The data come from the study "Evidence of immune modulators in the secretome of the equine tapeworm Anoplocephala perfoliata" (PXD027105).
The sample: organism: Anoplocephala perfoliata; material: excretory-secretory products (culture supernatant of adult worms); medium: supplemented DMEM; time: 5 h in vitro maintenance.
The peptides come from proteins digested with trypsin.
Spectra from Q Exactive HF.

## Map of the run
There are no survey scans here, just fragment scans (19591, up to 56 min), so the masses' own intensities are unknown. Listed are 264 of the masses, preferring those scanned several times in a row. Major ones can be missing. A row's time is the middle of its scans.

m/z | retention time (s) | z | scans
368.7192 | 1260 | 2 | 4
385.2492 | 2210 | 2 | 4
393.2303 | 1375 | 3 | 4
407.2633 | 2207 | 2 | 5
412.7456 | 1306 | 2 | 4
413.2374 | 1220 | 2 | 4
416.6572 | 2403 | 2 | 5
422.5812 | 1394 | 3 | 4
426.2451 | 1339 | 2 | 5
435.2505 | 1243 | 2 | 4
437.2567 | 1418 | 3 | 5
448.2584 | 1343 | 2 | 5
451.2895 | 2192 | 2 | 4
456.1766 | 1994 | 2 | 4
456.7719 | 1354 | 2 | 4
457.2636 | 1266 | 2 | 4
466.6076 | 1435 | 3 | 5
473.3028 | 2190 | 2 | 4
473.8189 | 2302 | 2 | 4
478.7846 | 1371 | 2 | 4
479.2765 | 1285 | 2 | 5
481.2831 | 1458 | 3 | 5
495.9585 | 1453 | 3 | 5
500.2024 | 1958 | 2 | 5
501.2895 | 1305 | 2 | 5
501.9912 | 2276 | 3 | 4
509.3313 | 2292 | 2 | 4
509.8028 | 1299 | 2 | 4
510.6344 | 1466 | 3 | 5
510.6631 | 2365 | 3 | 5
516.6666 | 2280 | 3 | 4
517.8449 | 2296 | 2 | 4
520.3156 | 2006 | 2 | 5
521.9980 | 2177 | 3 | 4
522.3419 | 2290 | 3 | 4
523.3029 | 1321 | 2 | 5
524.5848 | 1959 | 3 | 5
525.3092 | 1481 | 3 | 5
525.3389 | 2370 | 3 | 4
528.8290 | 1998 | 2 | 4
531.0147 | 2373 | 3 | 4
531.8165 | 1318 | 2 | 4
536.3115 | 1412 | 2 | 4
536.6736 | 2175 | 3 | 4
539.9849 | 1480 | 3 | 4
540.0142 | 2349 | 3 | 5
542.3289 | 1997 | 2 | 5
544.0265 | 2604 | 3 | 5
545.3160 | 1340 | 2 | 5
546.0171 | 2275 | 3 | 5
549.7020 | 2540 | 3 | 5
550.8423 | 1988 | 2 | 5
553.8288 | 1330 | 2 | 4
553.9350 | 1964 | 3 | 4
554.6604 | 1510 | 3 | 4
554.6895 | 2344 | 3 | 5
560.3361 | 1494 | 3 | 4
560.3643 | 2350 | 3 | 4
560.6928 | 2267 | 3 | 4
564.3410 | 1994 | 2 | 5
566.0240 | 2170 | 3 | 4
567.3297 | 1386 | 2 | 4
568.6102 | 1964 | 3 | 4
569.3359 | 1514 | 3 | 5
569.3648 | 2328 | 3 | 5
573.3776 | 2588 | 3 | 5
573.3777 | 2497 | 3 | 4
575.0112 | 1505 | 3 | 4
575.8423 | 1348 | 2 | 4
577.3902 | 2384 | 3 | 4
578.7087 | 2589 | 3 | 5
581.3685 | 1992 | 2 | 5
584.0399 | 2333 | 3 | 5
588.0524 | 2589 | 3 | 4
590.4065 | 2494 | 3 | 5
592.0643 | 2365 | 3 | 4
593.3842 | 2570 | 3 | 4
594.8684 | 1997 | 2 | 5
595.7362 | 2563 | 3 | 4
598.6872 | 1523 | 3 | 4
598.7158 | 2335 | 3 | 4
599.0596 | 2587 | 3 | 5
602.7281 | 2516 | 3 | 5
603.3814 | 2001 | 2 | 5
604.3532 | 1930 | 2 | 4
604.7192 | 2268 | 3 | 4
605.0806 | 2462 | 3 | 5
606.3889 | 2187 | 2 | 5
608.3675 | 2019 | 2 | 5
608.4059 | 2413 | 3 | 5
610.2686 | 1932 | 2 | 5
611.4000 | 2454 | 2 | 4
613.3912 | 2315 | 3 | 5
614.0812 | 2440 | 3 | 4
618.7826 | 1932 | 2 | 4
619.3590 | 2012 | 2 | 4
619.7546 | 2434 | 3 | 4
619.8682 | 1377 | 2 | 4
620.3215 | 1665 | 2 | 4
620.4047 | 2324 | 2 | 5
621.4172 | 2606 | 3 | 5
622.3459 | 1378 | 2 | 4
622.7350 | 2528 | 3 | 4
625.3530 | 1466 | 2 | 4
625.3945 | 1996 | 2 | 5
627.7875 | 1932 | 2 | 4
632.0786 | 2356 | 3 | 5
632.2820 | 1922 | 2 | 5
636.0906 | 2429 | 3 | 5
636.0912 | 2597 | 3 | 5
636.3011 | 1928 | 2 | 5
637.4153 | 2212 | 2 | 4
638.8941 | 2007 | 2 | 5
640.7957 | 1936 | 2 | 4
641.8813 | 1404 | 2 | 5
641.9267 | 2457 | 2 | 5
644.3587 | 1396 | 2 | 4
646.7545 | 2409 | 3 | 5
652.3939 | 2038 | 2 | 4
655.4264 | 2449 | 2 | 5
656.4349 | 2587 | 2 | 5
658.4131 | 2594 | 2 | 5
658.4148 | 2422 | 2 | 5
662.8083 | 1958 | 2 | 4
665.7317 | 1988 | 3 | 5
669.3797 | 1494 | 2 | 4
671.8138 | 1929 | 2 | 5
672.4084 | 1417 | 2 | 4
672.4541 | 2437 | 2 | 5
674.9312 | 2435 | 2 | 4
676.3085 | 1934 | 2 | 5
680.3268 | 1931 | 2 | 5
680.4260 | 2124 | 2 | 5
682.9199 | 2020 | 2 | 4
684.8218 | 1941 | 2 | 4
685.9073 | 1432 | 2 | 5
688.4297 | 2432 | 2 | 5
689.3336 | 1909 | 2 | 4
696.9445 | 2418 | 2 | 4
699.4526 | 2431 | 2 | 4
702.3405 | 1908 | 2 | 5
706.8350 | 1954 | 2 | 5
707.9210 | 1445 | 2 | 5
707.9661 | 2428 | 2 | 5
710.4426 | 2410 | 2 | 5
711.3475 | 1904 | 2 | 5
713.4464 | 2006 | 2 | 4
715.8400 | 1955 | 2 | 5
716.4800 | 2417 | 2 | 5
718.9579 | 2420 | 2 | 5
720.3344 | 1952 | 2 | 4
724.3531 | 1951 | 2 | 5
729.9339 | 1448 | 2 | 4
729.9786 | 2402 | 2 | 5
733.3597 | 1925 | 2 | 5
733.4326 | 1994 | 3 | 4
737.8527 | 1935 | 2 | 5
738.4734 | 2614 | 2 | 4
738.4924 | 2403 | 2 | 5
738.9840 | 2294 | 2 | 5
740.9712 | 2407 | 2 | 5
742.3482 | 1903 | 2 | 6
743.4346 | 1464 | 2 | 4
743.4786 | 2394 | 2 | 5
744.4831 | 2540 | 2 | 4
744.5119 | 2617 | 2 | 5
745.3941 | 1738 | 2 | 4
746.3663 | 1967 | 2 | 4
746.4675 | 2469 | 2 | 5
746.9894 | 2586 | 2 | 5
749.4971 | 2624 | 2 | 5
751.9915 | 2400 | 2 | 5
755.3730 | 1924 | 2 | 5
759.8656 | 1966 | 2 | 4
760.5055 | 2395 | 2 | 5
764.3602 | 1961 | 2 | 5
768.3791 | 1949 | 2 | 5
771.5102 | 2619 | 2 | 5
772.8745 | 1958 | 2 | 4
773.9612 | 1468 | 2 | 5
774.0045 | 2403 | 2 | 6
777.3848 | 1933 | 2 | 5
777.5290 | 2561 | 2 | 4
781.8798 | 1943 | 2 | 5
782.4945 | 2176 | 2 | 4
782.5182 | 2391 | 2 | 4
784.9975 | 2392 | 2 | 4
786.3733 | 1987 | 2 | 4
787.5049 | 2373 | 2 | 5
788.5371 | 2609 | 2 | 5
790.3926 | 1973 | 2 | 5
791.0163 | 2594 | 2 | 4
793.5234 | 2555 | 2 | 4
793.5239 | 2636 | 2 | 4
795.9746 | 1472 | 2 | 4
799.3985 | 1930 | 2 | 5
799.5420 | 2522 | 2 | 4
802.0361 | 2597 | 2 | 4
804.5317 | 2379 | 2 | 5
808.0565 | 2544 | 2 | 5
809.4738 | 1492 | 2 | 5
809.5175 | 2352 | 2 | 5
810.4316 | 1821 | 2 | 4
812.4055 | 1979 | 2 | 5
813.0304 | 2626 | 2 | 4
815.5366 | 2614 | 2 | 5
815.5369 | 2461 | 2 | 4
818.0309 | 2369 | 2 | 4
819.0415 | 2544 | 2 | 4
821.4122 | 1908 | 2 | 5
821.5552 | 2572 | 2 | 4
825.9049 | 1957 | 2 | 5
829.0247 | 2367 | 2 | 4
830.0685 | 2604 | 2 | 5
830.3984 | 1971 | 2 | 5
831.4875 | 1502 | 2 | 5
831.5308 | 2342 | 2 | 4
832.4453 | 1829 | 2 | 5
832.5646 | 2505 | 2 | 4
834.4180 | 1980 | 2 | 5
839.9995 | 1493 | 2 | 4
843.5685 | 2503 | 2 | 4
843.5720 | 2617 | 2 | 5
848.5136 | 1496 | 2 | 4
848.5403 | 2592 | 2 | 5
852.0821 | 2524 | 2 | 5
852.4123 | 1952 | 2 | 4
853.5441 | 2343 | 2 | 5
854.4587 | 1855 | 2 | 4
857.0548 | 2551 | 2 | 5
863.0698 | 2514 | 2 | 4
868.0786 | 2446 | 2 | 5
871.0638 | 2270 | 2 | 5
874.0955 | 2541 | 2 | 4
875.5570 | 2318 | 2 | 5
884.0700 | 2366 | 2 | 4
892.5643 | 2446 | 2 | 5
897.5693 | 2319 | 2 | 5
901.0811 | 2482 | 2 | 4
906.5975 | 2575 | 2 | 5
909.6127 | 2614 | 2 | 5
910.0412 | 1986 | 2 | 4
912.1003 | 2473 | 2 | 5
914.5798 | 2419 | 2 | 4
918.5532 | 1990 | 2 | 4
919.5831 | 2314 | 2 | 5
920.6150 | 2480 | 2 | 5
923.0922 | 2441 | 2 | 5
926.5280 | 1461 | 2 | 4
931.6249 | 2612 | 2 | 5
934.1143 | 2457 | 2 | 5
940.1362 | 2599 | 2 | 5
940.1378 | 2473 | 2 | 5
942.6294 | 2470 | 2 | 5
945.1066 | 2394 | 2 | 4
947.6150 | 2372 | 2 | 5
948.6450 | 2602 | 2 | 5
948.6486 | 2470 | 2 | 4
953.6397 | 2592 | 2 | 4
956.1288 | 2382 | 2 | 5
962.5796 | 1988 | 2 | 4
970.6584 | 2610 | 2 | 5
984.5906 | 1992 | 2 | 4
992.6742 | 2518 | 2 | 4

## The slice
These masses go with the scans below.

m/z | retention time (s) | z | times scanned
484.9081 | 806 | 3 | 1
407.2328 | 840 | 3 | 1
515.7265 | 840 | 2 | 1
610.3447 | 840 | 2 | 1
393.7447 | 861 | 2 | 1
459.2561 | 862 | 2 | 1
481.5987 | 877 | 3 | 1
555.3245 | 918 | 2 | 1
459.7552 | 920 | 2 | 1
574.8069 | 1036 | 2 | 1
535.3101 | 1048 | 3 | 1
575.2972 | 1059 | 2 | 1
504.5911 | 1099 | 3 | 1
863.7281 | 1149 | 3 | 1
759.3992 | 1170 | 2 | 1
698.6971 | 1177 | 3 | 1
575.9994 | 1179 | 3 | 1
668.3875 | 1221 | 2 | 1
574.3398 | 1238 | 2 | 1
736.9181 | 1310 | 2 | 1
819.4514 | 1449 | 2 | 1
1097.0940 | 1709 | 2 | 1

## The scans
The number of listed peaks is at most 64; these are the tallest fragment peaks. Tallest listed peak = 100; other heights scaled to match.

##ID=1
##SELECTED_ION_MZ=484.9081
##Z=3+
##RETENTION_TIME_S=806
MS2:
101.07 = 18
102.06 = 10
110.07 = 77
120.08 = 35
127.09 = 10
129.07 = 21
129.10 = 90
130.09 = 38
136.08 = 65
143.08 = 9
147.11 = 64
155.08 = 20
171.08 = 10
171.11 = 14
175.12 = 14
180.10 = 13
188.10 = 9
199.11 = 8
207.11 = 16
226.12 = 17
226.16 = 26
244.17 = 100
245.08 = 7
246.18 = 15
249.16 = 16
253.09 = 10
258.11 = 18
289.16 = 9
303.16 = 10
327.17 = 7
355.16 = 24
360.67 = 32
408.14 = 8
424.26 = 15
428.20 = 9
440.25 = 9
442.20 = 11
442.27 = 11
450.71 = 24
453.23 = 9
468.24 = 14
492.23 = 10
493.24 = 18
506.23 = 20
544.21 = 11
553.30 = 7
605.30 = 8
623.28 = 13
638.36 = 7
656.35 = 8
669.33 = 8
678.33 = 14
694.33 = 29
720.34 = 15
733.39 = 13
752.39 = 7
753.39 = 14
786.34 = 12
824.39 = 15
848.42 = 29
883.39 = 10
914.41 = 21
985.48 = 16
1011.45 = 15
Hits:
1) PGAEIHDYQPTPK (near certain)
Ion assignments:
m/z 244.17: y2
m/z 129.10: y1-H2O
m/z 110.07: Imm-H
m/z 136.08: Imm-Y
m/z 147.11: y1
m/z 130.09: y1-NH3
m/z 360.67: b7++
m/z 848.42: y7
m/z 226.16: y2-H2O
m/z 355.16: b4
m/z 129.07: internal GA
m/z 506.23: b9++
m/z 155.08: b2
m/z 258.11: internal GAE
m/z 493.24: y8++
m/z 101.07: Imm-Q
m/z 226.12: b3
m/z 985.48: y8
m/z 424.26: y4-H2O
m/z 1011.45: b9
m/z 468.24: b5
m/z 171.11: internal PT-CO
m/z 678.33: y12++
m/z 733.39: y6
m/z 442.27: y4
m/z 442.20: b8++
m/z 544.21: internal HDYQ
m/z 102.06: Imm-E
m/z 303.16: b6++
m/z 883.39: b8
m/z 127.09: a2
m/z 253.09: internal HD
m/z 440.25: a5
m/z 605.30: b6
m/z 199.11: internal PT
m/z 669.33: y12-H2O++
m/z 553.30: y5-NH3
m/z 327.17: a4

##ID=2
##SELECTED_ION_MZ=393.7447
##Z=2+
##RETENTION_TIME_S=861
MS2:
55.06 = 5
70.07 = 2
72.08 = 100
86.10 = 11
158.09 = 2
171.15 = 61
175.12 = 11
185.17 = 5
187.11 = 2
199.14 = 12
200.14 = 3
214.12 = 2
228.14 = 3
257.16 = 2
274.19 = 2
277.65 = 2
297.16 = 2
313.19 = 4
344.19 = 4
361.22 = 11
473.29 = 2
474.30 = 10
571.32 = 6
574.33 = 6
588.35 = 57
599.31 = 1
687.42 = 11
Hits:
1) VVNLSVR (very likely)
Ion assignments:
m/z 72.08: Imm-V
m/z 171.15: a2
m/z 588.35: y5
m/z 199.14: b2
m/z 687.42: y6
m/z 361.22: y3
m/z 86.10: Imm-L/I
m/z 175.12: y1
m/z 474.30: y4
m/z 571.32: y5-NH3
m/z 344.19: y3-NH3
m/z 313.19: b3
m/z 200.14: internal NL-CO
m/z 228.14: internal NL
m/z 158.09: y1-NH3
m/z 187.11: internal SV
m/z 274.19: y2
m/z 214.12: internal VN
m/z 257.16: y2-NH3

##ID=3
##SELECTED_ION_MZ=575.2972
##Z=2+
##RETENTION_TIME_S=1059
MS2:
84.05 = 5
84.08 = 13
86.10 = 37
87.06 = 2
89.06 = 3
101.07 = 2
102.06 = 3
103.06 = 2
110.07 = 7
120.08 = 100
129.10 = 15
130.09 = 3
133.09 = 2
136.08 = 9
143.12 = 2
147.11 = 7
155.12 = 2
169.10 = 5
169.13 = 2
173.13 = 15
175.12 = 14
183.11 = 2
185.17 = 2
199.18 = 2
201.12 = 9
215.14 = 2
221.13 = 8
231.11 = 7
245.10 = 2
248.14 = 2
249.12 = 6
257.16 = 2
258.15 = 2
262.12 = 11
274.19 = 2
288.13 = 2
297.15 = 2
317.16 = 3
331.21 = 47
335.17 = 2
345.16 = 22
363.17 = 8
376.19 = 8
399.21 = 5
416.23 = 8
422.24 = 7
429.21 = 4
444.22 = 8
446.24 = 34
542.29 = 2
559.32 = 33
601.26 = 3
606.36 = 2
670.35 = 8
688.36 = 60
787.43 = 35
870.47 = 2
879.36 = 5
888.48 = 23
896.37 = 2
Hits:
1) GGFTVELN(+0.98)GVR (near certain)
Ion assignments:
m/z 120.08: Imm-F
m/z 688.36: y6
m/z 331.21: y3
m/z 86.10: Imm-L/I
m/z 787.43: y7
m/z 446.24: y4
m/z 559.32: y5
m/z 888.48: y8
m/z 345.16: b4-H2O
m/z 173.13: internal TV-CO
m/z 175.12: y1
m/z 262.12: b3
m/z 201.12: internal TV
m/z 363.17: b4
m/z 670.35: y6-H2O
m/z 444.22: b5-H2O
m/z 221.13: internal FT-CO
m/z 231.11: internal FT-H2O
m/z 249.12: internal FT
m/z 84.05: Imm-E-H2O
m/z 429.21: y4-NH3
m/z 102.06: Imm-E
m/z 257.16: y2-NH3
m/z 335.17: a4
m/z 542.29: y5-NH3
m/z 183.11: internal TV-H2O
m/z 870.47: y8-H2O
m/z 274.19: y2
m/z 87.06: a2

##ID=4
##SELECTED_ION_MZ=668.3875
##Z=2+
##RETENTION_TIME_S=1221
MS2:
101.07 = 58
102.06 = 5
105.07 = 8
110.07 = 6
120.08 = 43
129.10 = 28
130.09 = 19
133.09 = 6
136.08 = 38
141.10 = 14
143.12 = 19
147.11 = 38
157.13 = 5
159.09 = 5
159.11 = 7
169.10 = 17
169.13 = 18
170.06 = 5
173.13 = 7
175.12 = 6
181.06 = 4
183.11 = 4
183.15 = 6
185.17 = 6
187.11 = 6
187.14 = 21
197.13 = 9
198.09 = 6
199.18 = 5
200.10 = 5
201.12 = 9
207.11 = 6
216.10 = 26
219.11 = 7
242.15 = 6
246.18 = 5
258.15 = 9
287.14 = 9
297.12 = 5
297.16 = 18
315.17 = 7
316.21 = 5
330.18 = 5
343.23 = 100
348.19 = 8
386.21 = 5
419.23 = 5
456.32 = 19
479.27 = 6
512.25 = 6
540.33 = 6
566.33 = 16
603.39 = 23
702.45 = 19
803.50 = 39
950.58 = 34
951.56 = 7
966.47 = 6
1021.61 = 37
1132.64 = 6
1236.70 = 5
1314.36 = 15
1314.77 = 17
Hits:
1) VSQAFTVFLPVK (near certain)
Ion assignments:
m/z 343.23: y3
m/z 101.07: Imm-Q
m/z 120.08: Imm-F
m/z 803.50: y7
m/z 147.11: y1
m/z 1021.61: y9
m/z 950.58: y8
m/z 129.10: y1-H2O
m/z 216.10: internal SQ
m/z 603.39: y5
m/z 702.45: y6
m/z 456.32: y4
m/z 130.09: y1-NH3
m/z 297.16: b3-H2O
m/z 169.13: internal PV-CO
m/z 169.10: b2-H2O
m/z 566.33: y10-H2O++
m/z 201.12: internal TV
m/z 287.14: internal SQA
m/z 197.13: internal PV
m/z 348.19: internal FTV
m/z 159.11: a2
m/z 173.13: internal TV-CO
m/z 315.17: b3
m/z 219.11: internal AF
m/z 198.09: internal SQ-H2O
m/z 1132.64: y10-NH3
m/z 187.11: b2
m/z 419.23: internal AFTV
m/z 1236.70: y11
m/z 200.10: internal QA
m/z 330.18: internal FTV-H2O
m/z 386.21: b4
m/z 246.18: y2
m/z 183.11: internal TV-H2O

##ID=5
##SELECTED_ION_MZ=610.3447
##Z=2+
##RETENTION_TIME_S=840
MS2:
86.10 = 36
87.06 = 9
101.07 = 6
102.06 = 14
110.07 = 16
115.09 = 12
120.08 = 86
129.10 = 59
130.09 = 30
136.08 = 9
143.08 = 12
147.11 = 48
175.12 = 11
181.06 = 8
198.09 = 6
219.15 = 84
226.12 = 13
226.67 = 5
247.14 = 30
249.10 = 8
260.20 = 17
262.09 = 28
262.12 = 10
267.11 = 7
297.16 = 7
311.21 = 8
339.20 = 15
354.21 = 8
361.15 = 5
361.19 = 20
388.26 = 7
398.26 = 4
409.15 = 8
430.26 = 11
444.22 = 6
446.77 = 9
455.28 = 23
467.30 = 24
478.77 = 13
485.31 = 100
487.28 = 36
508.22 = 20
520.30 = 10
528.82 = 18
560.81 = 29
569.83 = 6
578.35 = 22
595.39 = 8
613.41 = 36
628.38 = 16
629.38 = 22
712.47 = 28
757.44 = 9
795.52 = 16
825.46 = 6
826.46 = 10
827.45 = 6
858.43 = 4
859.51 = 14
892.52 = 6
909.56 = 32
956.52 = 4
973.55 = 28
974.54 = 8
Hits:
1) VFNM(+15.99)VKPGALK (near certain)
Ion assignments:
m/z 485.31: y5
m/z 120.08: Imm-F
m/z 219.15: a2
m/z 129.10: y1-H2O
m/z 147.11: y1
m/z 613.41: y6
m/z 487.28: y9++
m/z 86.10: Imm-L/I
m/z 909.56: y9-CH4SO
m/z 247.14: b2
m/z 130.09: y1-NH3
m/z 560.81: y10++
m/z 712.47: y7
m/z 262.09: internal NM(+15.99)
m/z 973.55: y9
m/z 455.28: y9-CH4SO++
m/z 578.35: prec-CH4SO++
m/z 508.22: b4
m/z 528.82: y10-CH4SO++
m/z 260.20: y2
m/z 339.20: internal PGAL
m/z 859.51: y8
m/z 478.77: y9-NH3++
m/z 226.12: internal PGA
m/z 430.26: y8++
m/z 262.12: internal FN
m/z 87.06: Imm-N
m/z 409.15: internal FNM(+15.99)
m/z 354.21: internal KPGA
m/z 388.26: y4
m/z 444.22: b4-CH4SO
m/z 398.26: y8-CH4SO++
m/z 956.52: y9-NH3

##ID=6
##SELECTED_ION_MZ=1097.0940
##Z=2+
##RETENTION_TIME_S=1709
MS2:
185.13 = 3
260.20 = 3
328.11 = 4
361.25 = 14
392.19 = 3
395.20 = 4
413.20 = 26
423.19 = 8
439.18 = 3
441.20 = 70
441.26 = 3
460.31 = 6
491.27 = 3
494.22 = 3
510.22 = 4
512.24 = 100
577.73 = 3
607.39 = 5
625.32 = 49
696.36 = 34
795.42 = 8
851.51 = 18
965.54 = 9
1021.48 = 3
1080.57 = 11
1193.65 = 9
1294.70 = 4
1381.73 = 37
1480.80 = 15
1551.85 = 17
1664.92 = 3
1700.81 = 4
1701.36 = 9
Hits:
1) QDTLALAVSTLDNPFFVTLK (near certain)
Ion assignments:
m/z 512.24: b5-NH3
m/z 441.20: b4-NH3
m/z 625.32: b6-NH3
m/z 1381.73: y12
m/z 696.36: b7-NH3
m/z 851.51: y7
m/z 1551.85: y14
m/z 1480.80: y13
m/z 361.25: y3
m/z 1080.57: y9
m/z 965.54: y8
m/z 1193.65: y10
m/z 795.42: b8-NH3
m/z 460.31: y4
m/z 607.39: y5
m/z 1294.70: y11
m/z 328.11: b3-NH3
m/z 1664.92: y15
m/z 392.19: internal PFF
m/z 260.20: y2
m/z 185.13: internal LA

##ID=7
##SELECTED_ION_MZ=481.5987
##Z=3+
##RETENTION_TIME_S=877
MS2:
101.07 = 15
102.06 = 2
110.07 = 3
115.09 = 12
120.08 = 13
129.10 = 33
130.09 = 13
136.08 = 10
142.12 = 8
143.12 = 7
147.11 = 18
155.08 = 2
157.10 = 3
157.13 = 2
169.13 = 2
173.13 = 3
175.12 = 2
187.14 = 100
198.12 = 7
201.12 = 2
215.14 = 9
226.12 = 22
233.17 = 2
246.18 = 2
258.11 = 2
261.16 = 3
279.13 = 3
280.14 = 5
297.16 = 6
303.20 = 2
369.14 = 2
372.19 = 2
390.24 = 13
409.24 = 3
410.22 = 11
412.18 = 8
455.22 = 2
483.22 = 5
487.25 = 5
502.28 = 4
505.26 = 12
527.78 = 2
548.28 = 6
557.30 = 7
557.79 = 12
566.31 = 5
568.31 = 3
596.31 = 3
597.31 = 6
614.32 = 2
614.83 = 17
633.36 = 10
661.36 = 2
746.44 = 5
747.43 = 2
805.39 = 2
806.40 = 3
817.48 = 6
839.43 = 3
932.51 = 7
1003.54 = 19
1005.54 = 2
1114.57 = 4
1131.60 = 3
Hits:
1) TIPQADALKDSGVK (near certain)
Ion assignments:
m/z 187.14: a2
m/z 129.10: y1-H2O
m/z 226.12: internal PQ
m/z 1003.54: y10
m/z 147.11: y1
m/z 614.83: y12++
m/z 101.07: Imm-Q
m/z 130.09: y1-NH3
m/z 390.24: y4
m/z 505.26: y5
m/z 557.79: y11-NH3++
m/z 410.22: y12+++
m/z 633.36: y6
m/z 215.14: b2
m/z 412.18: internal PQAD
m/z 198.12: internal PQ-CO
m/z 932.51: y9
m/z 557.30: y11-H2O++
m/z 297.16: internal PQA
m/z 817.48: y8
m/z 483.22: internal PQADA
m/z 487.25: y5-H2O
m/z 566.31: y11++
m/z 746.44: y7
m/z 502.28: y10++
m/z 1114.57: y11-NH3
m/z 1131.60: y11
m/z 596.31: internal PQADAL
m/z 157.10: internal GV
m/z 409.24: y8++
m/z 246.18: y2
m/z 258.11: internal ADA
m/z 303.20: y3

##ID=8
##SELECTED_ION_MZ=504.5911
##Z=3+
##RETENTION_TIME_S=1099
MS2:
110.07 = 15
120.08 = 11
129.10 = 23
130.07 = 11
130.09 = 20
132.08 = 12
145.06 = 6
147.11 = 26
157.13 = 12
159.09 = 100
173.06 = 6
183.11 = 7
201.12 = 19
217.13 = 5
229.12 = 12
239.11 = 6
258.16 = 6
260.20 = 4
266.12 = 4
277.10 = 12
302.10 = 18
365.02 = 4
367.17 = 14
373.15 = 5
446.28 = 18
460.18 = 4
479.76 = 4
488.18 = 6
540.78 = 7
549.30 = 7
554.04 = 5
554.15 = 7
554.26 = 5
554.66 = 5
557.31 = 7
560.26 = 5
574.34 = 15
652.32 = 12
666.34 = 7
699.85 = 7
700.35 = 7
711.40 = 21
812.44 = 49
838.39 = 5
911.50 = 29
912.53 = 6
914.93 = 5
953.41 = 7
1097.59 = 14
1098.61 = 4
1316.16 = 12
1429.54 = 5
Hits:
1) IDGEWVTHQWLK (near certain)
Ion assignments:
m/z 159.09: Imm-W
m/z 812.44: y6
m/z 911.50: y7
m/z 147.11: y1
m/z 129.10: y1-H2O
m/z 711.40: y5
m/z 130.09: y1-NH3
m/z 201.12: a2
m/z 446.28: y3
m/z 302.10: internal DGE
m/z 110.07: Imm-H
m/z 574.34: y4
m/z 367.17: internal THQ
m/z 1097.59: y8
m/z 229.12: b2
m/z 700.35: y11++ isotope
m/z 540.78: y8-NH3++
m/z 557.31: y4-NH3
m/z 699.85: y11++
m/z 549.30: y8++
m/z 488.18: internal DGEW
m/z 173.06: internal DG
m/z 239.11: internal TH
m/z 145.06: internal DG-CO
m/z 260.20: y2
m/z 266.12: internal HQ

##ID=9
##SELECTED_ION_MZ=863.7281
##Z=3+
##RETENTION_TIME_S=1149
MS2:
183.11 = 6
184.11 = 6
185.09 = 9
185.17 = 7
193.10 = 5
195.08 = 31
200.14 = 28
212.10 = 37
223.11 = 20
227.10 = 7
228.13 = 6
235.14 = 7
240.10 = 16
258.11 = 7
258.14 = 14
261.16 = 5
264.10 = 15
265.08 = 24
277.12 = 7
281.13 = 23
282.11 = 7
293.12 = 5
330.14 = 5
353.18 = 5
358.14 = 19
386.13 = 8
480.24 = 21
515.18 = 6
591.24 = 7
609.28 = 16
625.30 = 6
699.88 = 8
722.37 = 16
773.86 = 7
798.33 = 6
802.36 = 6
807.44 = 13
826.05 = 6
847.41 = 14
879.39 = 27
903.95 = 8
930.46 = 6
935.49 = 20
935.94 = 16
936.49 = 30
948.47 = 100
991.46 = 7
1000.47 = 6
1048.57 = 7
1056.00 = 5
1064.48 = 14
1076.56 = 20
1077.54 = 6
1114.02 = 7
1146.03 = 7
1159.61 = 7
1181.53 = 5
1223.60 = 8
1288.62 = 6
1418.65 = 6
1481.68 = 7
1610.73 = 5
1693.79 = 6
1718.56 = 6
Hits:
1) NPSYEQLFEEEM(+15.99)KPELEGFEK (near certain)
Ion assignments:
m/z 948.47: y8
m/z 212.10: b2
m/z 195.08: b2-NH3
m/z 879.39: y14++
m/z 281.13: b3-H2O
m/z 480.24: y4
m/z 1076.56: y9
m/z 935.94: y15++
m/z 722.37: y6
m/z 240.10: internal EQ-H2O
m/z 609.28: y5
m/z 847.41: y14-CH4SO++
m/z 258.14: y2-H2O
m/z 1064.48: y17++
m/z 185.09: internal PS
m/z 903.95: y15-CH4SO++
m/z 1223.60: y10
m/z 591.24: b5
m/z 991.46: y16-NH3++
m/z 282.11: b3-NH3
m/z 227.10: internal PE
m/z 258.11: internal EQ
m/z 1146.03: y18++
m/z 277.12: internal FE
m/z 1114.02: y18-CH4SO++
m/z 1481.68: y12
m/z 1693.79: y14-CH4SO
m/z 930.46: y8-H2O
m/z 184.11: a2
m/z 293.12: internal YE
m/z 353.18: y6-NH3++
m/z 1610.73: y13
m/z 1056.00: y17-NH3++
m/z 261.16: internal LF

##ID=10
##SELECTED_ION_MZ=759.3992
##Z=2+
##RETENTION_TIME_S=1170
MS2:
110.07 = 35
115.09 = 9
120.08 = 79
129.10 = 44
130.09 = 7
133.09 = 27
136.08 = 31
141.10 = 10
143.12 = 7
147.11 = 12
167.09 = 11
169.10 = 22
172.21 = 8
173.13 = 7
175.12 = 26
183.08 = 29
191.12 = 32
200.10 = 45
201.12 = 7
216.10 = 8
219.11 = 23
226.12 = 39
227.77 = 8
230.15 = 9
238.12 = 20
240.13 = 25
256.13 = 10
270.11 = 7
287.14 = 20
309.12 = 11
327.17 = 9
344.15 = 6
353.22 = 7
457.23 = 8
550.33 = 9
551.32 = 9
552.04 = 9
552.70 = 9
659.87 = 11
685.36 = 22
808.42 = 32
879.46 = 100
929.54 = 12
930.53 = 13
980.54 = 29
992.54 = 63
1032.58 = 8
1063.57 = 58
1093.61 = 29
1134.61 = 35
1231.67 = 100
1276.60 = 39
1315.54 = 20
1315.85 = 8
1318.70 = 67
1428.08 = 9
Hits:
1) AQSPAALAEEYIVR (near certain)
Ion assignments:
m/z 879.46: y7
m/z 1231.67: y11
m/z 1318.70: y12
m/z 992.54: y8
m/z 1063.57: y9
m/z 200.10: b2
m/z 1134.61: y10
m/z 808.42: y6
m/z 136.08: Imm-Y
m/z 183.08: b2-NH3
m/z 175.12: y1
m/z 240.13: internal PAA
m/z 169.10: internal PA
m/z 238.12: internal SPA-H2O
m/z 287.14: b3
m/z 141.10: internal PA-CO
m/z 256.13: internal SPA
m/z 327.17: internal SPAA
m/z 550.33: y4
m/z 216.10: internal QS
m/z 270.11: b3-NH3
m/z 353.22: internal PAAL

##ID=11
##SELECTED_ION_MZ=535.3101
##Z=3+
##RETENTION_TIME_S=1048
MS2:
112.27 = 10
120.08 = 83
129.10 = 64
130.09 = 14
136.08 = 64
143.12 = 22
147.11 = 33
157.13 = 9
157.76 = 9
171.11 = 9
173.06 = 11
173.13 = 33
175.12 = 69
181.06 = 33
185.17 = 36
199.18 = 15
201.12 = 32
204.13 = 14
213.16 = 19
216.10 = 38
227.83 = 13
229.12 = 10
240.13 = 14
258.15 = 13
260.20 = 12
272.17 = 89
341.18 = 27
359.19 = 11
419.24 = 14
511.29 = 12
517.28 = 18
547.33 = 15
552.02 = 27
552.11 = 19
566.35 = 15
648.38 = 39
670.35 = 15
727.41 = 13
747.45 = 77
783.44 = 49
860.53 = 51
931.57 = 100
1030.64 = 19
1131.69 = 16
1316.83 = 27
Hits:
1) SQGSLTVAIVTKPFR (near certain)
Ion assignments:
m/z 931.57: y8
m/z 120.08: Imm-F
m/z 747.45: y6
m/z 175.12: y1
m/z 860.53: y7
m/z 648.38: y5
m/z 216.10: b2
m/z 185.17: internal IV-CO
m/z 173.13: internal SL-CO
m/z 201.12: internal SL
m/z 143.12: internal VA-CO
m/z 1030.64: y9
m/z 213.16: internal IV
m/z 1131.69: y10
m/z 566.35: y10++
m/z 547.33: y4
m/z 419.24: y3
m/z 359.19: internal GSLT
m/z 171.11: internal VA

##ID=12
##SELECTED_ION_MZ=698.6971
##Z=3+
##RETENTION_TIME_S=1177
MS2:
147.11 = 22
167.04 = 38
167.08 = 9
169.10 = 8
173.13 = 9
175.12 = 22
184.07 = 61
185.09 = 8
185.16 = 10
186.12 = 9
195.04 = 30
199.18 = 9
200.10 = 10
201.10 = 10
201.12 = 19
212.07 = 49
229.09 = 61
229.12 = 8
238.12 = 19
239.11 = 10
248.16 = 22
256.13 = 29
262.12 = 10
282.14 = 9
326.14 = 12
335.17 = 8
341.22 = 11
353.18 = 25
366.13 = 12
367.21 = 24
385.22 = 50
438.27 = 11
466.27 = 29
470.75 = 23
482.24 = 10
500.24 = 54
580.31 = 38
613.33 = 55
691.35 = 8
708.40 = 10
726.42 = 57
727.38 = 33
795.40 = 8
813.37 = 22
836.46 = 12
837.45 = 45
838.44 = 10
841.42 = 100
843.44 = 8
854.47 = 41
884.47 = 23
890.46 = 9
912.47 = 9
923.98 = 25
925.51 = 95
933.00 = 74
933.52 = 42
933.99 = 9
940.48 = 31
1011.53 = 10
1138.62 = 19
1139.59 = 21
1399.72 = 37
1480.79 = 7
Hits:
1) NNPPSAIGGFNVAQLIDHTK isolated at M+1 (near certain)
Ion assignments:
m/z 925.51: y8
m/z 933.00: y18++
m/z 229.09: b2
m/z 726.42: y6
m/z 613.33: y5
m/z 500.24: y4
m/z 385.22: y3
m/z 212.07: b2-NH3
m/z 837.45: y7-NH3
m/z 854.47: y7
m/z 1399.72: y13
m/z 466.27: internal PPSAI
m/z 256.13: internal PSA
m/z 353.18: internal PPSA
m/z 923.98: y18-H2O++
m/z 367.21: y3-H2O
m/z 884.47: y17++
m/z 147.11: y1
m/z 248.16: y2
m/z 1138.62: y10
m/z 201.12: internal ID-CO
m/z 238.12: internal PSA-H2O
m/z 836.46: y7-H2O
m/z 326.14: b3
m/z 201.10: a2
m/z 482.24: y4-H2O
m/z 262.12: internal FN
m/z 200.10: internal AQ
m/z 708.40: y6-H2O
m/z 239.11: internal HT
m/z 167.08: internal PS-H2O
m/z 282.14: internal PPS
m/z 229.12: internal ID
m/z 185.09: internal PS
m/z 691.35: y13-H2O++

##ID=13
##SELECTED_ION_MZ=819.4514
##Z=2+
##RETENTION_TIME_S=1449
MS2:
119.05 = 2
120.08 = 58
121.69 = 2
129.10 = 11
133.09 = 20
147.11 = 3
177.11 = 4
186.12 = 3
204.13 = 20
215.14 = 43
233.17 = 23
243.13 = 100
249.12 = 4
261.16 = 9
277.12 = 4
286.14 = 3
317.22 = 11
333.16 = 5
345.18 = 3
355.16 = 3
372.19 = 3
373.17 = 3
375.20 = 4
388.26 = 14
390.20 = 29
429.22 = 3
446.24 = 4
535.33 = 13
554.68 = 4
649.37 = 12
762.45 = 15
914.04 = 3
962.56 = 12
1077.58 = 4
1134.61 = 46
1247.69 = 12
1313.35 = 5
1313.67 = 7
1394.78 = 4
Hits:
1) LEFLGDSILNFAIGK isolated at M+1 (near certain)
Ion assignments:
m/z 243.13: b2
m/z 120.08: Imm-F
m/z 1134.61: y11
m/z 215.14: a2
m/z 390.20: b3
m/z 233.17: internal FL-CO
m/z 204.13: y2
m/z 762.45: y7
m/z 388.26: y4
m/z 535.33: y5
m/z 649.37: y6
m/z 962.56: y9
m/z 1247.69: y12
m/z 317.22: y3
m/z 129.10: y1-H2O
m/z 261.16: internal FL
m/z 333.16: internal NFA
m/z 1077.58: y10
m/z 249.12: internal EF-CO
m/z 277.12: internal EF
m/z 1394.78: y13
m/z 446.24: internal LNFA
m/z 375.20: internal LNF
m/z 186.12: y2-H2O
m/z 147.11: y1
m/z 372.19: b3-H2O
m/z 286.14: internal LGD

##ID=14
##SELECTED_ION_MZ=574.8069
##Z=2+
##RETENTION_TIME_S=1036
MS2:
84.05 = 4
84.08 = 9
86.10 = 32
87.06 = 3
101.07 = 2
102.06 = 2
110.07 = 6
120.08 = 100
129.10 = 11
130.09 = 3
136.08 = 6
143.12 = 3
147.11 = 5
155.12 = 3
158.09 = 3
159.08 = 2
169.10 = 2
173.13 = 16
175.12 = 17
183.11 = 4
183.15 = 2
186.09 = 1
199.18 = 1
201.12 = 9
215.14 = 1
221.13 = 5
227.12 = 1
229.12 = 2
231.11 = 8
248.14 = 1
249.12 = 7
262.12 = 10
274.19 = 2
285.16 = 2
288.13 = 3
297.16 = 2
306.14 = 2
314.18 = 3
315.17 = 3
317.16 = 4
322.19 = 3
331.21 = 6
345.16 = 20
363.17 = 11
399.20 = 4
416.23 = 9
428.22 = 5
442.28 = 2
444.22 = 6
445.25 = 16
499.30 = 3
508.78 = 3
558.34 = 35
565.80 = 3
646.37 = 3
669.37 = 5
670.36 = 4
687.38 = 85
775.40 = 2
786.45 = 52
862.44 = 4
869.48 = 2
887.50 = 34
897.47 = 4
Compared with scan 3, this peptide measures about 0.98 Da lighter. The peaks in common include scan 3's b3, b4, y1, y2 and y3. Shifted by that mass: that scan's y4 to 445.25, y5 to 558.34, y6 to 687.38, y7 to 786.45, y8 to 887.50.
Hits:
1) GGFTVELNGVR (near certain)
Ion assignments:
m/z 120.08: Imm-F
m/z 687.38: y6
m/z 786.45: y7
m/z 558.34: y5
m/z 887.50: y8
m/z 86.10: Imm-L/I
m/z 345.16: b4-H2O
m/z 175.12: y1
m/z 445.25: y4
m/z 173.13: internal TV-CO
m/z 363.17: b4
m/z 262.12: b3
m/z 201.12: internal TV
m/z 231.11: internal FT-H2O
m/z 249.12: internal FT
m/z 331.21: y3
m/z 444.22: b5-H2O
m/z 669.37: y6-H2O
m/z 428.22: y4-NH3
m/z 221.13: internal FT-CO
m/z 84.05: Imm-E-H2O
m/z 183.11: internal TV-H2O
m/z 670.36: y6-NH3
m/z 508.78: y9-H2O++
m/z 158.09: y1-NH3
m/z 87.06: a2
m/z 288.13: internal GFT-H2O
m/z 565.80: prec-H2O++
m/z 306.14: internal GFT
m/z 869.48: y8-H2O
m/z 274.19: y2
m/z 229.12: internal VE
m/z 285.16: internal LNG
m/z 102.06: Imm-E

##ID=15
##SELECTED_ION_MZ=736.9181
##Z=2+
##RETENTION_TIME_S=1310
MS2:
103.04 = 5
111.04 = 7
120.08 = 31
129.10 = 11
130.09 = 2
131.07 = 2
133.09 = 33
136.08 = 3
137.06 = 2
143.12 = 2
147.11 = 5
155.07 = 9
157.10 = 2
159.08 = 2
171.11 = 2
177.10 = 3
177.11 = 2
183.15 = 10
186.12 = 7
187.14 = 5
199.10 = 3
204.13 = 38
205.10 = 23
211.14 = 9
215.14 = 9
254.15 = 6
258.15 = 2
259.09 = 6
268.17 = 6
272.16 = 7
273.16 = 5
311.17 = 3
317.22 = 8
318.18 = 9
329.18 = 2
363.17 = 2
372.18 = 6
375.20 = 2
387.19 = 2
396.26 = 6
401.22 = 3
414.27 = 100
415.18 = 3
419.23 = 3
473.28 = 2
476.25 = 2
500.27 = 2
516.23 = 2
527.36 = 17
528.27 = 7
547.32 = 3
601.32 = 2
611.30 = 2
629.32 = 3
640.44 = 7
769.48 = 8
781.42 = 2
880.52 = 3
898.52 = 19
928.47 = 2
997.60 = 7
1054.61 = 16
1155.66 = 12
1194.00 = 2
Hits:
1) FGLTGVEELLPIGK (near certain)
Ion assignments:
m/z 414.27: y4
m/z 204.13: y2
m/z 120.08: Imm-F
m/z 205.10: b2
m/z 898.52: y8
m/z 527.36: y5
m/z 1054.61: y10
m/z 1155.66: y11
m/z 129.10: y1-H2O
m/z 183.15: internal LP-CO
m/z 211.14: internal LP
m/z 318.18: b3
m/z 215.14: internal LT
m/z 769.48: y7
m/z 317.22: y3
m/z 640.44: y6
m/z 186.12: y2-H2O
m/z 997.60: y9
m/z 272.16: internal GLT
m/z 396.26: y4-H2O
m/z 259.09: internal EE
m/z 268.17: internal PIG
m/z 254.15: internal GLT-H2O
m/z 372.18: internal EEL
m/z 187.14: internal LT-CO
m/z 147.11: y1
m/z 880.52: y8-H2O
m/z 177.10: a2
m/z 401.22: b4-H2O
m/z 419.23: b4
m/z 415.18: internal GVEE
m/z 157.10: internal GV
m/z 159.08: internal TG
m/z 258.15: internal TGV
m/z 143.12: internal GL-CO
m/z 130.09: y1-NH3
m/z 329.18: internal GLTG
m/z 476.25: b5
m/z 171.11: internal GL

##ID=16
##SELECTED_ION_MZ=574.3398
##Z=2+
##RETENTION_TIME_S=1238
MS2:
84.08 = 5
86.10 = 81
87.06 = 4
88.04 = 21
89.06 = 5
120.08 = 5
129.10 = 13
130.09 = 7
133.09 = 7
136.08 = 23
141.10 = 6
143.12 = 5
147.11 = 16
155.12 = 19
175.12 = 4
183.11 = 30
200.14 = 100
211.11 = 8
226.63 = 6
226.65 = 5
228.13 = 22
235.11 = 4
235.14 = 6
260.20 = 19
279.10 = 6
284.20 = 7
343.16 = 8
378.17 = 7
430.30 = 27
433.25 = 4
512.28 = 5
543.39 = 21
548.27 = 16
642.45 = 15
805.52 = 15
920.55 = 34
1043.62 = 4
Hits:
1) NLDYVLGIIK (near certain)
Ion assignments:
m/z 200.14: a2
m/z 86.10: Imm-L/I
m/z 920.55: y8
m/z 430.30: y4
m/z 136.08: Imm-Y
m/z 228.13: b2
m/z 88.04: Imm-D
m/z 543.39: y5
m/z 260.20: y2
m/z 147.11: y1
m/z 805.52: y7
m/z 642.45: y6
m/z 129.10: y1-H2O
m/z 211.11: b2-NH3
m/z 343.16: b3
m/z 284.20: internal LGI
m/z 378.17: internal DYV
m/z 130.09: y1-NH3
m/z 279.10: internal DY
m/z 84.08: Imm-K-NH3
m/z 87.06: a1
m/z 433.25: internal YVLG

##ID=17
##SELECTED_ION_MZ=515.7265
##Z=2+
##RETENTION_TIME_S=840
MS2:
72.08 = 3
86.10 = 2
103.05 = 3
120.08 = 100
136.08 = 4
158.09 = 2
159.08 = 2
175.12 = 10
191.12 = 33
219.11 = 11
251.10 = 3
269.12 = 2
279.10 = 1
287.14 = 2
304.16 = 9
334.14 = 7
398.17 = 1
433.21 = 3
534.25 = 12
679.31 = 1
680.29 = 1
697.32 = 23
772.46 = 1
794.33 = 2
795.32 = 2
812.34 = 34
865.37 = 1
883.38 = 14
Hits:
1) FADYTEER (near certain)
Ion assignments:
m/z 120.08: Imm-F
m/z 812.34: y6
m/z 191.12: a2
m/z 697.32: y5
m/z 883.38: y7
m/z 534.25: y4
m/z 219.11: b2
m/z 175.12: y1
m/z 304.16: y2
m/z 334.14: b3
m/z 136.08: Imm-Y
m/z 433.21: y3
m/z 251.10: internal DY-CO
m/z 794.33: y6-H2O
m/z 158.09: y1-NH3
m/z 795.32: y6-NH3
m/z 287.14: y2-NH3
m/z 279.10: internal DY
m/z 679.31: y5-H2O
m/z 680.29: y5-NH3
m/z 865.37: y7-H2O

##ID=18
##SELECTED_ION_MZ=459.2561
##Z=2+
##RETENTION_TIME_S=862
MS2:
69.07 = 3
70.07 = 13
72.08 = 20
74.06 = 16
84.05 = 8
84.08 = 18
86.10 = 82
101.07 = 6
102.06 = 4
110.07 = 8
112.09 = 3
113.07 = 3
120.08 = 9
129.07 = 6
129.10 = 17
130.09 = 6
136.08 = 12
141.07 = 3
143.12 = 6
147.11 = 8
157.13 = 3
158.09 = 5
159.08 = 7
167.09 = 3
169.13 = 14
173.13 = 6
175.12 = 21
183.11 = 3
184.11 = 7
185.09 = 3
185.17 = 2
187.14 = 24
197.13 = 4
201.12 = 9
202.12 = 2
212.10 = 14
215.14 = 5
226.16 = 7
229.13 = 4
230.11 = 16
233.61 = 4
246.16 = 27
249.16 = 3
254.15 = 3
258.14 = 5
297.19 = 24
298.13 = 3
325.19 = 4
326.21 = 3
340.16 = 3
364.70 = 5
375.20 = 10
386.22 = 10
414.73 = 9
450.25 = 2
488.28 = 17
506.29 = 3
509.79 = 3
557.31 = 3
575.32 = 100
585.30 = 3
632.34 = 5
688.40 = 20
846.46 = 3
Hits:
1) AGTISLEAR (near certain)
Ion assignments:
m/z 575.32: y5
m/z 86.10: Imm-L/I
m/z 246.16: y2
m/z 187.14: internal TI-CO
m/z 175.12: y1
m/z 688.40: y6
m/z 488.28: y4
m/z 230.11: b3
m/z 74.06: Imm-T
m/z 212.10: b3-H2O
m/z 375.20: y3
m/z 386.22: y7-H2O++
m/z 414.73: y8-H2O++
m/z 201.12: internal IS
m/z 84.05: Imm-E-H2O
m/z 159.08: internal GT
m/z 129.07: b2
m/z 101.07: a2
m/z 173.13: internal IS-CO
m/z 215.14: internal TI
m/z 158.09: y1-NH3
m/z 197.13: internal TI-H2O
m/z 102.06: Imm-E
m/z 325.19: b4-H2O
m/z 229.13: y2-NH3
m/z 112.09: Imm-R-NH3
m/z 846.46: y8
m/z 141.07: internal GT-H2O
m/z 183.11: internal IS-H2O
m/z 557.31: y5-H2O
m/z 450.25: prec-H2O++
m/z 202.12: a3

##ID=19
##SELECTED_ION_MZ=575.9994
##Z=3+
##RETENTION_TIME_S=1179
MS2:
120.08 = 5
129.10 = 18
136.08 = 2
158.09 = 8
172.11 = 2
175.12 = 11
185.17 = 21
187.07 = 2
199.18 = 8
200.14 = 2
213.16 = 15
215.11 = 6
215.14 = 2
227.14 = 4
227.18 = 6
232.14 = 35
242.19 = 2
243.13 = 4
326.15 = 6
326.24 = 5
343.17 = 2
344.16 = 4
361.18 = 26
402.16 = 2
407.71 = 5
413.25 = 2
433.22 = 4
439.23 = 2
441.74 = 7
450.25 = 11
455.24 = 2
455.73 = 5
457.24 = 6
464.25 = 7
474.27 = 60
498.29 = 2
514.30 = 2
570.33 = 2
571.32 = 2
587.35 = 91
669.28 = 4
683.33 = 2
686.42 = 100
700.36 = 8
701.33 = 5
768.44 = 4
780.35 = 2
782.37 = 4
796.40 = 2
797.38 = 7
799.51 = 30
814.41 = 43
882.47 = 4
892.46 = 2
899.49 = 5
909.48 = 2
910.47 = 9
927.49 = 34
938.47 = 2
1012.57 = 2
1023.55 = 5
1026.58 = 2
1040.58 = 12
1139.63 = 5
Hits:
1) LKGNTGENLLVLLEGR (very likely)
2) KLGNTGENLLVLLEGR (long shot)
The order of two neighbouring residues is in doubt.
Ion assignments (first sequence):
m/z 686.42: y6
m/z 587.35: y5
m/z 474.27: y4
m/z 814.41: b8
m/z 232.14: y2
m/z 927.49: b9
m/z 799.51: y7
m/z 361.18: y3
m/z 185.17: internal LV-CO
m/z 213.16: internal LV
m/z 1040.58: b10
m/z 175.12: y1
m/z 910.47: b9-NH3
m/z 700.36: b7
m/z 199.18: internal LL-CO
m/z 158.09: y1-NH3
m/z 797.38: b8-NH3
m/z 464.25: b9++
m/z 215.11: y2-NH3
m/z 227.18: internal LL
m/z 457.24: y4-NH3
m/z 455.73: b9-NH3++
m/z 1139.63: b11
m/z 1023.55: b10-NH3
m/z 407.71: b8++
m/z 899.49: a9
m/z 326.24: internal LLV
m/z 243.13: internal LE
m/z 344.16: y3-NH3
m/z 215.14: internal LE-CO
m/z 455.24: b9-H2O++
m/z 514.30: b5
m/z 796.40: b8-H2O
m/z 242.19: b2
m/z 402.16: internal NTGE
m/z 571.32: b6
m/z 413.25: b4
m/z 683.33: b7-NH3
m/z 570.33: b11++
m/z 187.07: internal GE
m/z 343.17: y3-H2O
m/z 909.48: b9-H2O

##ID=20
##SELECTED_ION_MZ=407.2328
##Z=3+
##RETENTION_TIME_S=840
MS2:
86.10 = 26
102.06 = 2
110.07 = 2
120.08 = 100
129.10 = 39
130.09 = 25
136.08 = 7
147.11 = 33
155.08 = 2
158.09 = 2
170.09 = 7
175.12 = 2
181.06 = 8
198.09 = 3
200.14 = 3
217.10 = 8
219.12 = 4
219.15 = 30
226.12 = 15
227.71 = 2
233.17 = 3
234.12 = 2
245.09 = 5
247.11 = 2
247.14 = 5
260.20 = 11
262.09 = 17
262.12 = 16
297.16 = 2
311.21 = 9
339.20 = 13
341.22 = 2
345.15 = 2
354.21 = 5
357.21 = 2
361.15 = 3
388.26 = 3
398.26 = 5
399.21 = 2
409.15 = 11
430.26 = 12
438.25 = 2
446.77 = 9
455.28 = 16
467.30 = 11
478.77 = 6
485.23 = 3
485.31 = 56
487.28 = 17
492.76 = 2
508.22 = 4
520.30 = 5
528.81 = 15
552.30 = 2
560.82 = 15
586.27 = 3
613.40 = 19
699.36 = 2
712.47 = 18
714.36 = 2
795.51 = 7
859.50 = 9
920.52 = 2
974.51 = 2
The same neutral mass as scan 5, in a different charge state and at about the same time. The peaks in common include that scan's y4, y5, y6, y7, y8, y8++, y9++ and y10++.
Hits:
1) VFNM(+15.99)VKPGALK (near certain)
Ion assignments:
m/z 120.08: Imm-F
m/z 485.31: y5
m/z 129.10: y1-H2O
m/z 147.11: y1
m/z 219.15: a2
m/z 86.10: Imm-L/I
m/z 130.09: y1-NH3
m/z 613.40: y6
m/z 712.47: y7
m/z 487.28: y9++
m/z 262.09: internal NM(+15.99)
m/z 262.12: internal FN
m/z 455.28: y9-CH4SO++
m/z 226.12: internal PGA
m/z 528.81: y10-CH4SO++
m/z 560.82: y10++
m/z 339.20: internal PGAL
m/z 430.26: y8++
m/z 409.15: internal FNM(+15.99)
m/z 260.20: y2
m/z 859.50: y8
m/z 795.51: y8-CH4SO
m/z 478.77: y9-NH3++
m/z 247.14: b2
m/z 354.21: internal KPGA
m/z 398.26: y8-CH4SO++
m/z 508.22: b4
m/z 219.12: internal M(+15.99)V-CO
m/z 388.26: y4
m/z 552.30: y10-NH3++
m/z 155.08: internal PG
m/z 247.11: internal M(+15.99)V
m/z 234.12: internal FN-CO

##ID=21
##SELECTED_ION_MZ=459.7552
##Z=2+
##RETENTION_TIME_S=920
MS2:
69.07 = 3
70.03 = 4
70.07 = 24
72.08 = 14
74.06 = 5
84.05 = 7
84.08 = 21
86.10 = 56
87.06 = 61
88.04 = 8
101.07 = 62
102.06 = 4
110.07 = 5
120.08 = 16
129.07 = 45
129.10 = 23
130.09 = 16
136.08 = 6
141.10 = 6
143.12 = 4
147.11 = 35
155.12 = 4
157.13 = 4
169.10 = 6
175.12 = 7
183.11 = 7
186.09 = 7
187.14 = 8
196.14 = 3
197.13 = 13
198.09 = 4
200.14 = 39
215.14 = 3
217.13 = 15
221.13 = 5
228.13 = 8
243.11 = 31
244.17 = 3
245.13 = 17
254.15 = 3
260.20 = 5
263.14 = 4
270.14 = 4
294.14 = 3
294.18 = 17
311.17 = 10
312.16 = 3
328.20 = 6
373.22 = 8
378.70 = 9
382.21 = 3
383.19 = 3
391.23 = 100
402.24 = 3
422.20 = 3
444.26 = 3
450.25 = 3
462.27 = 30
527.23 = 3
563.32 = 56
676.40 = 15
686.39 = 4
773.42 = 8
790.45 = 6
Hits:
1) GANITAPFK (near certain)
Ion assignments:
m/z 391.23: y3
m/z 101.07: a2
m/z 87.06: Imm-N
m/z 86.10: Imm-L/I
m/z 563.32: y5
m/z 129.07: b2
m/z 200.14: internal NI-CO
m/z 147.11: y1
m/z 243.11: b3
m/z 462.27: y4
m/z 70.07: Imm-P
m/z 129.10: y1-H2O
m/z 84.08: Imm-K-NH3
m/z 245.13: internal PF
m/z 294.18: y2
m/z 130.09: y1-NH3
m/z 120.08: Imm-F
m/z 676.40: y6
m/z 217.13: internal PF-CO
m/z 197.13: internal IT-H2O
m/z 228.13: internal NI
m/z 187.14: internal IT-CO
m/z 373.22: y3-H2O
m/z 773.42: y7-NH3
m/z 186.09: internal AN
m/z 141.10: internal AP-CO
m/z 169.10: internal AP
m/z 790.45: y7
m/z 74.06: Imm-T
m/z 270.14: internal TAP
m/z 215.14: internal IT
m/z 444.26: y4-H2O

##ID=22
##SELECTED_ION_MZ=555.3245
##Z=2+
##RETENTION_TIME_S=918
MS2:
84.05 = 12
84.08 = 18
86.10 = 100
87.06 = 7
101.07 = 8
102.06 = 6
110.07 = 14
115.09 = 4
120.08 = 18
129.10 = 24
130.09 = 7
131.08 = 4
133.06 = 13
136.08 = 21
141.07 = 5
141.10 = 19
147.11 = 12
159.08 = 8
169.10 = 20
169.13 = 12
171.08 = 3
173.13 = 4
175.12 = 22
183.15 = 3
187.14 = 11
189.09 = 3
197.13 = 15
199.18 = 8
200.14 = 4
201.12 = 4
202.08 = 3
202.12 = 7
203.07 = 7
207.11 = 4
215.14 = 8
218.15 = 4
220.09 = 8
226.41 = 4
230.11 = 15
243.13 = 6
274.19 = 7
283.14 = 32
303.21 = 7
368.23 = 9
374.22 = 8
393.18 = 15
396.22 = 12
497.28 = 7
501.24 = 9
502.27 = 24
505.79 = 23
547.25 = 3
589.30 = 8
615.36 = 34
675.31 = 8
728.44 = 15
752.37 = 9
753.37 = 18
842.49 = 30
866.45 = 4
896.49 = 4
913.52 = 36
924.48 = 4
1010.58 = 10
Hits:
1) VPANLLQAQR (near certain)
Ion assignments:
m/z 86.10: Imm-L/I
m/z 913.52: y8
m/z 615.36: y5
m/z 283.14: internal PAN
m/z 842.49: y7
m/z 502.27: y4
m/z 505.79: y9++
m/z 175.12: y1
m/z 169.10: internal PA
m/z 141.10: internal PA-CO
m/z 728.44: y6
m/z 197.13: b2
m/z 169.13: a2
m/z 396.22: internal PANL
m/z 84.05: Imm-Q-NH3
m/z 1010.58: y9
m/z 101.07: Imm-Q
m/z 374.22: y3
m/z 497.28: y9-NH3++
m/z 87.06: Imm-N

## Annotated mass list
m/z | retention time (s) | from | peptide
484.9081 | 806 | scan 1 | PGAEIHDYQPTPK
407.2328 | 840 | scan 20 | VFNM(+15.99)VKPGALK
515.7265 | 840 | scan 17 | FADYTEER
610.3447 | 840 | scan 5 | VFNM(+15.99)VKPGALK
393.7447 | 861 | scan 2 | VVNLSVR
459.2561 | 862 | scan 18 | AGTISLEAR
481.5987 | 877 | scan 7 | TIPQADALKDSGVK
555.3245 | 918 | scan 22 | VPANLLQAQR
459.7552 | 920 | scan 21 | GANITAPFK
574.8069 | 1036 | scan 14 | GGFTVELNGVR
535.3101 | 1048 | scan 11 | SQGSLTVAIVTKPFR
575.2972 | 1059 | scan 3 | GGFTVELN(+0.98)GVR
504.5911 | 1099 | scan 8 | IDGEWVTHQWLK
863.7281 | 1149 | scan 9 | NPSYEQLFEEEM(+15.99)KPELEGFEK
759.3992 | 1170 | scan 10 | AQSPAALAEEYIVR
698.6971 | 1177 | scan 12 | NNPPSAIGGFNVAQLIDHTK isolated at M+1
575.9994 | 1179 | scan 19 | LKGNTGENLLVLLEGR
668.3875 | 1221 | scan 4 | VSQAFTVFLPVK
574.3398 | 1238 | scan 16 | NLDYVLGIIK
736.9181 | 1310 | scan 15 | FGLTGVEELLPIGK
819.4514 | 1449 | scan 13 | LEFLGDSILNFAIGK isolated at M+1
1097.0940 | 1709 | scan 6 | QDTLALAVSTLDNPFFVTLK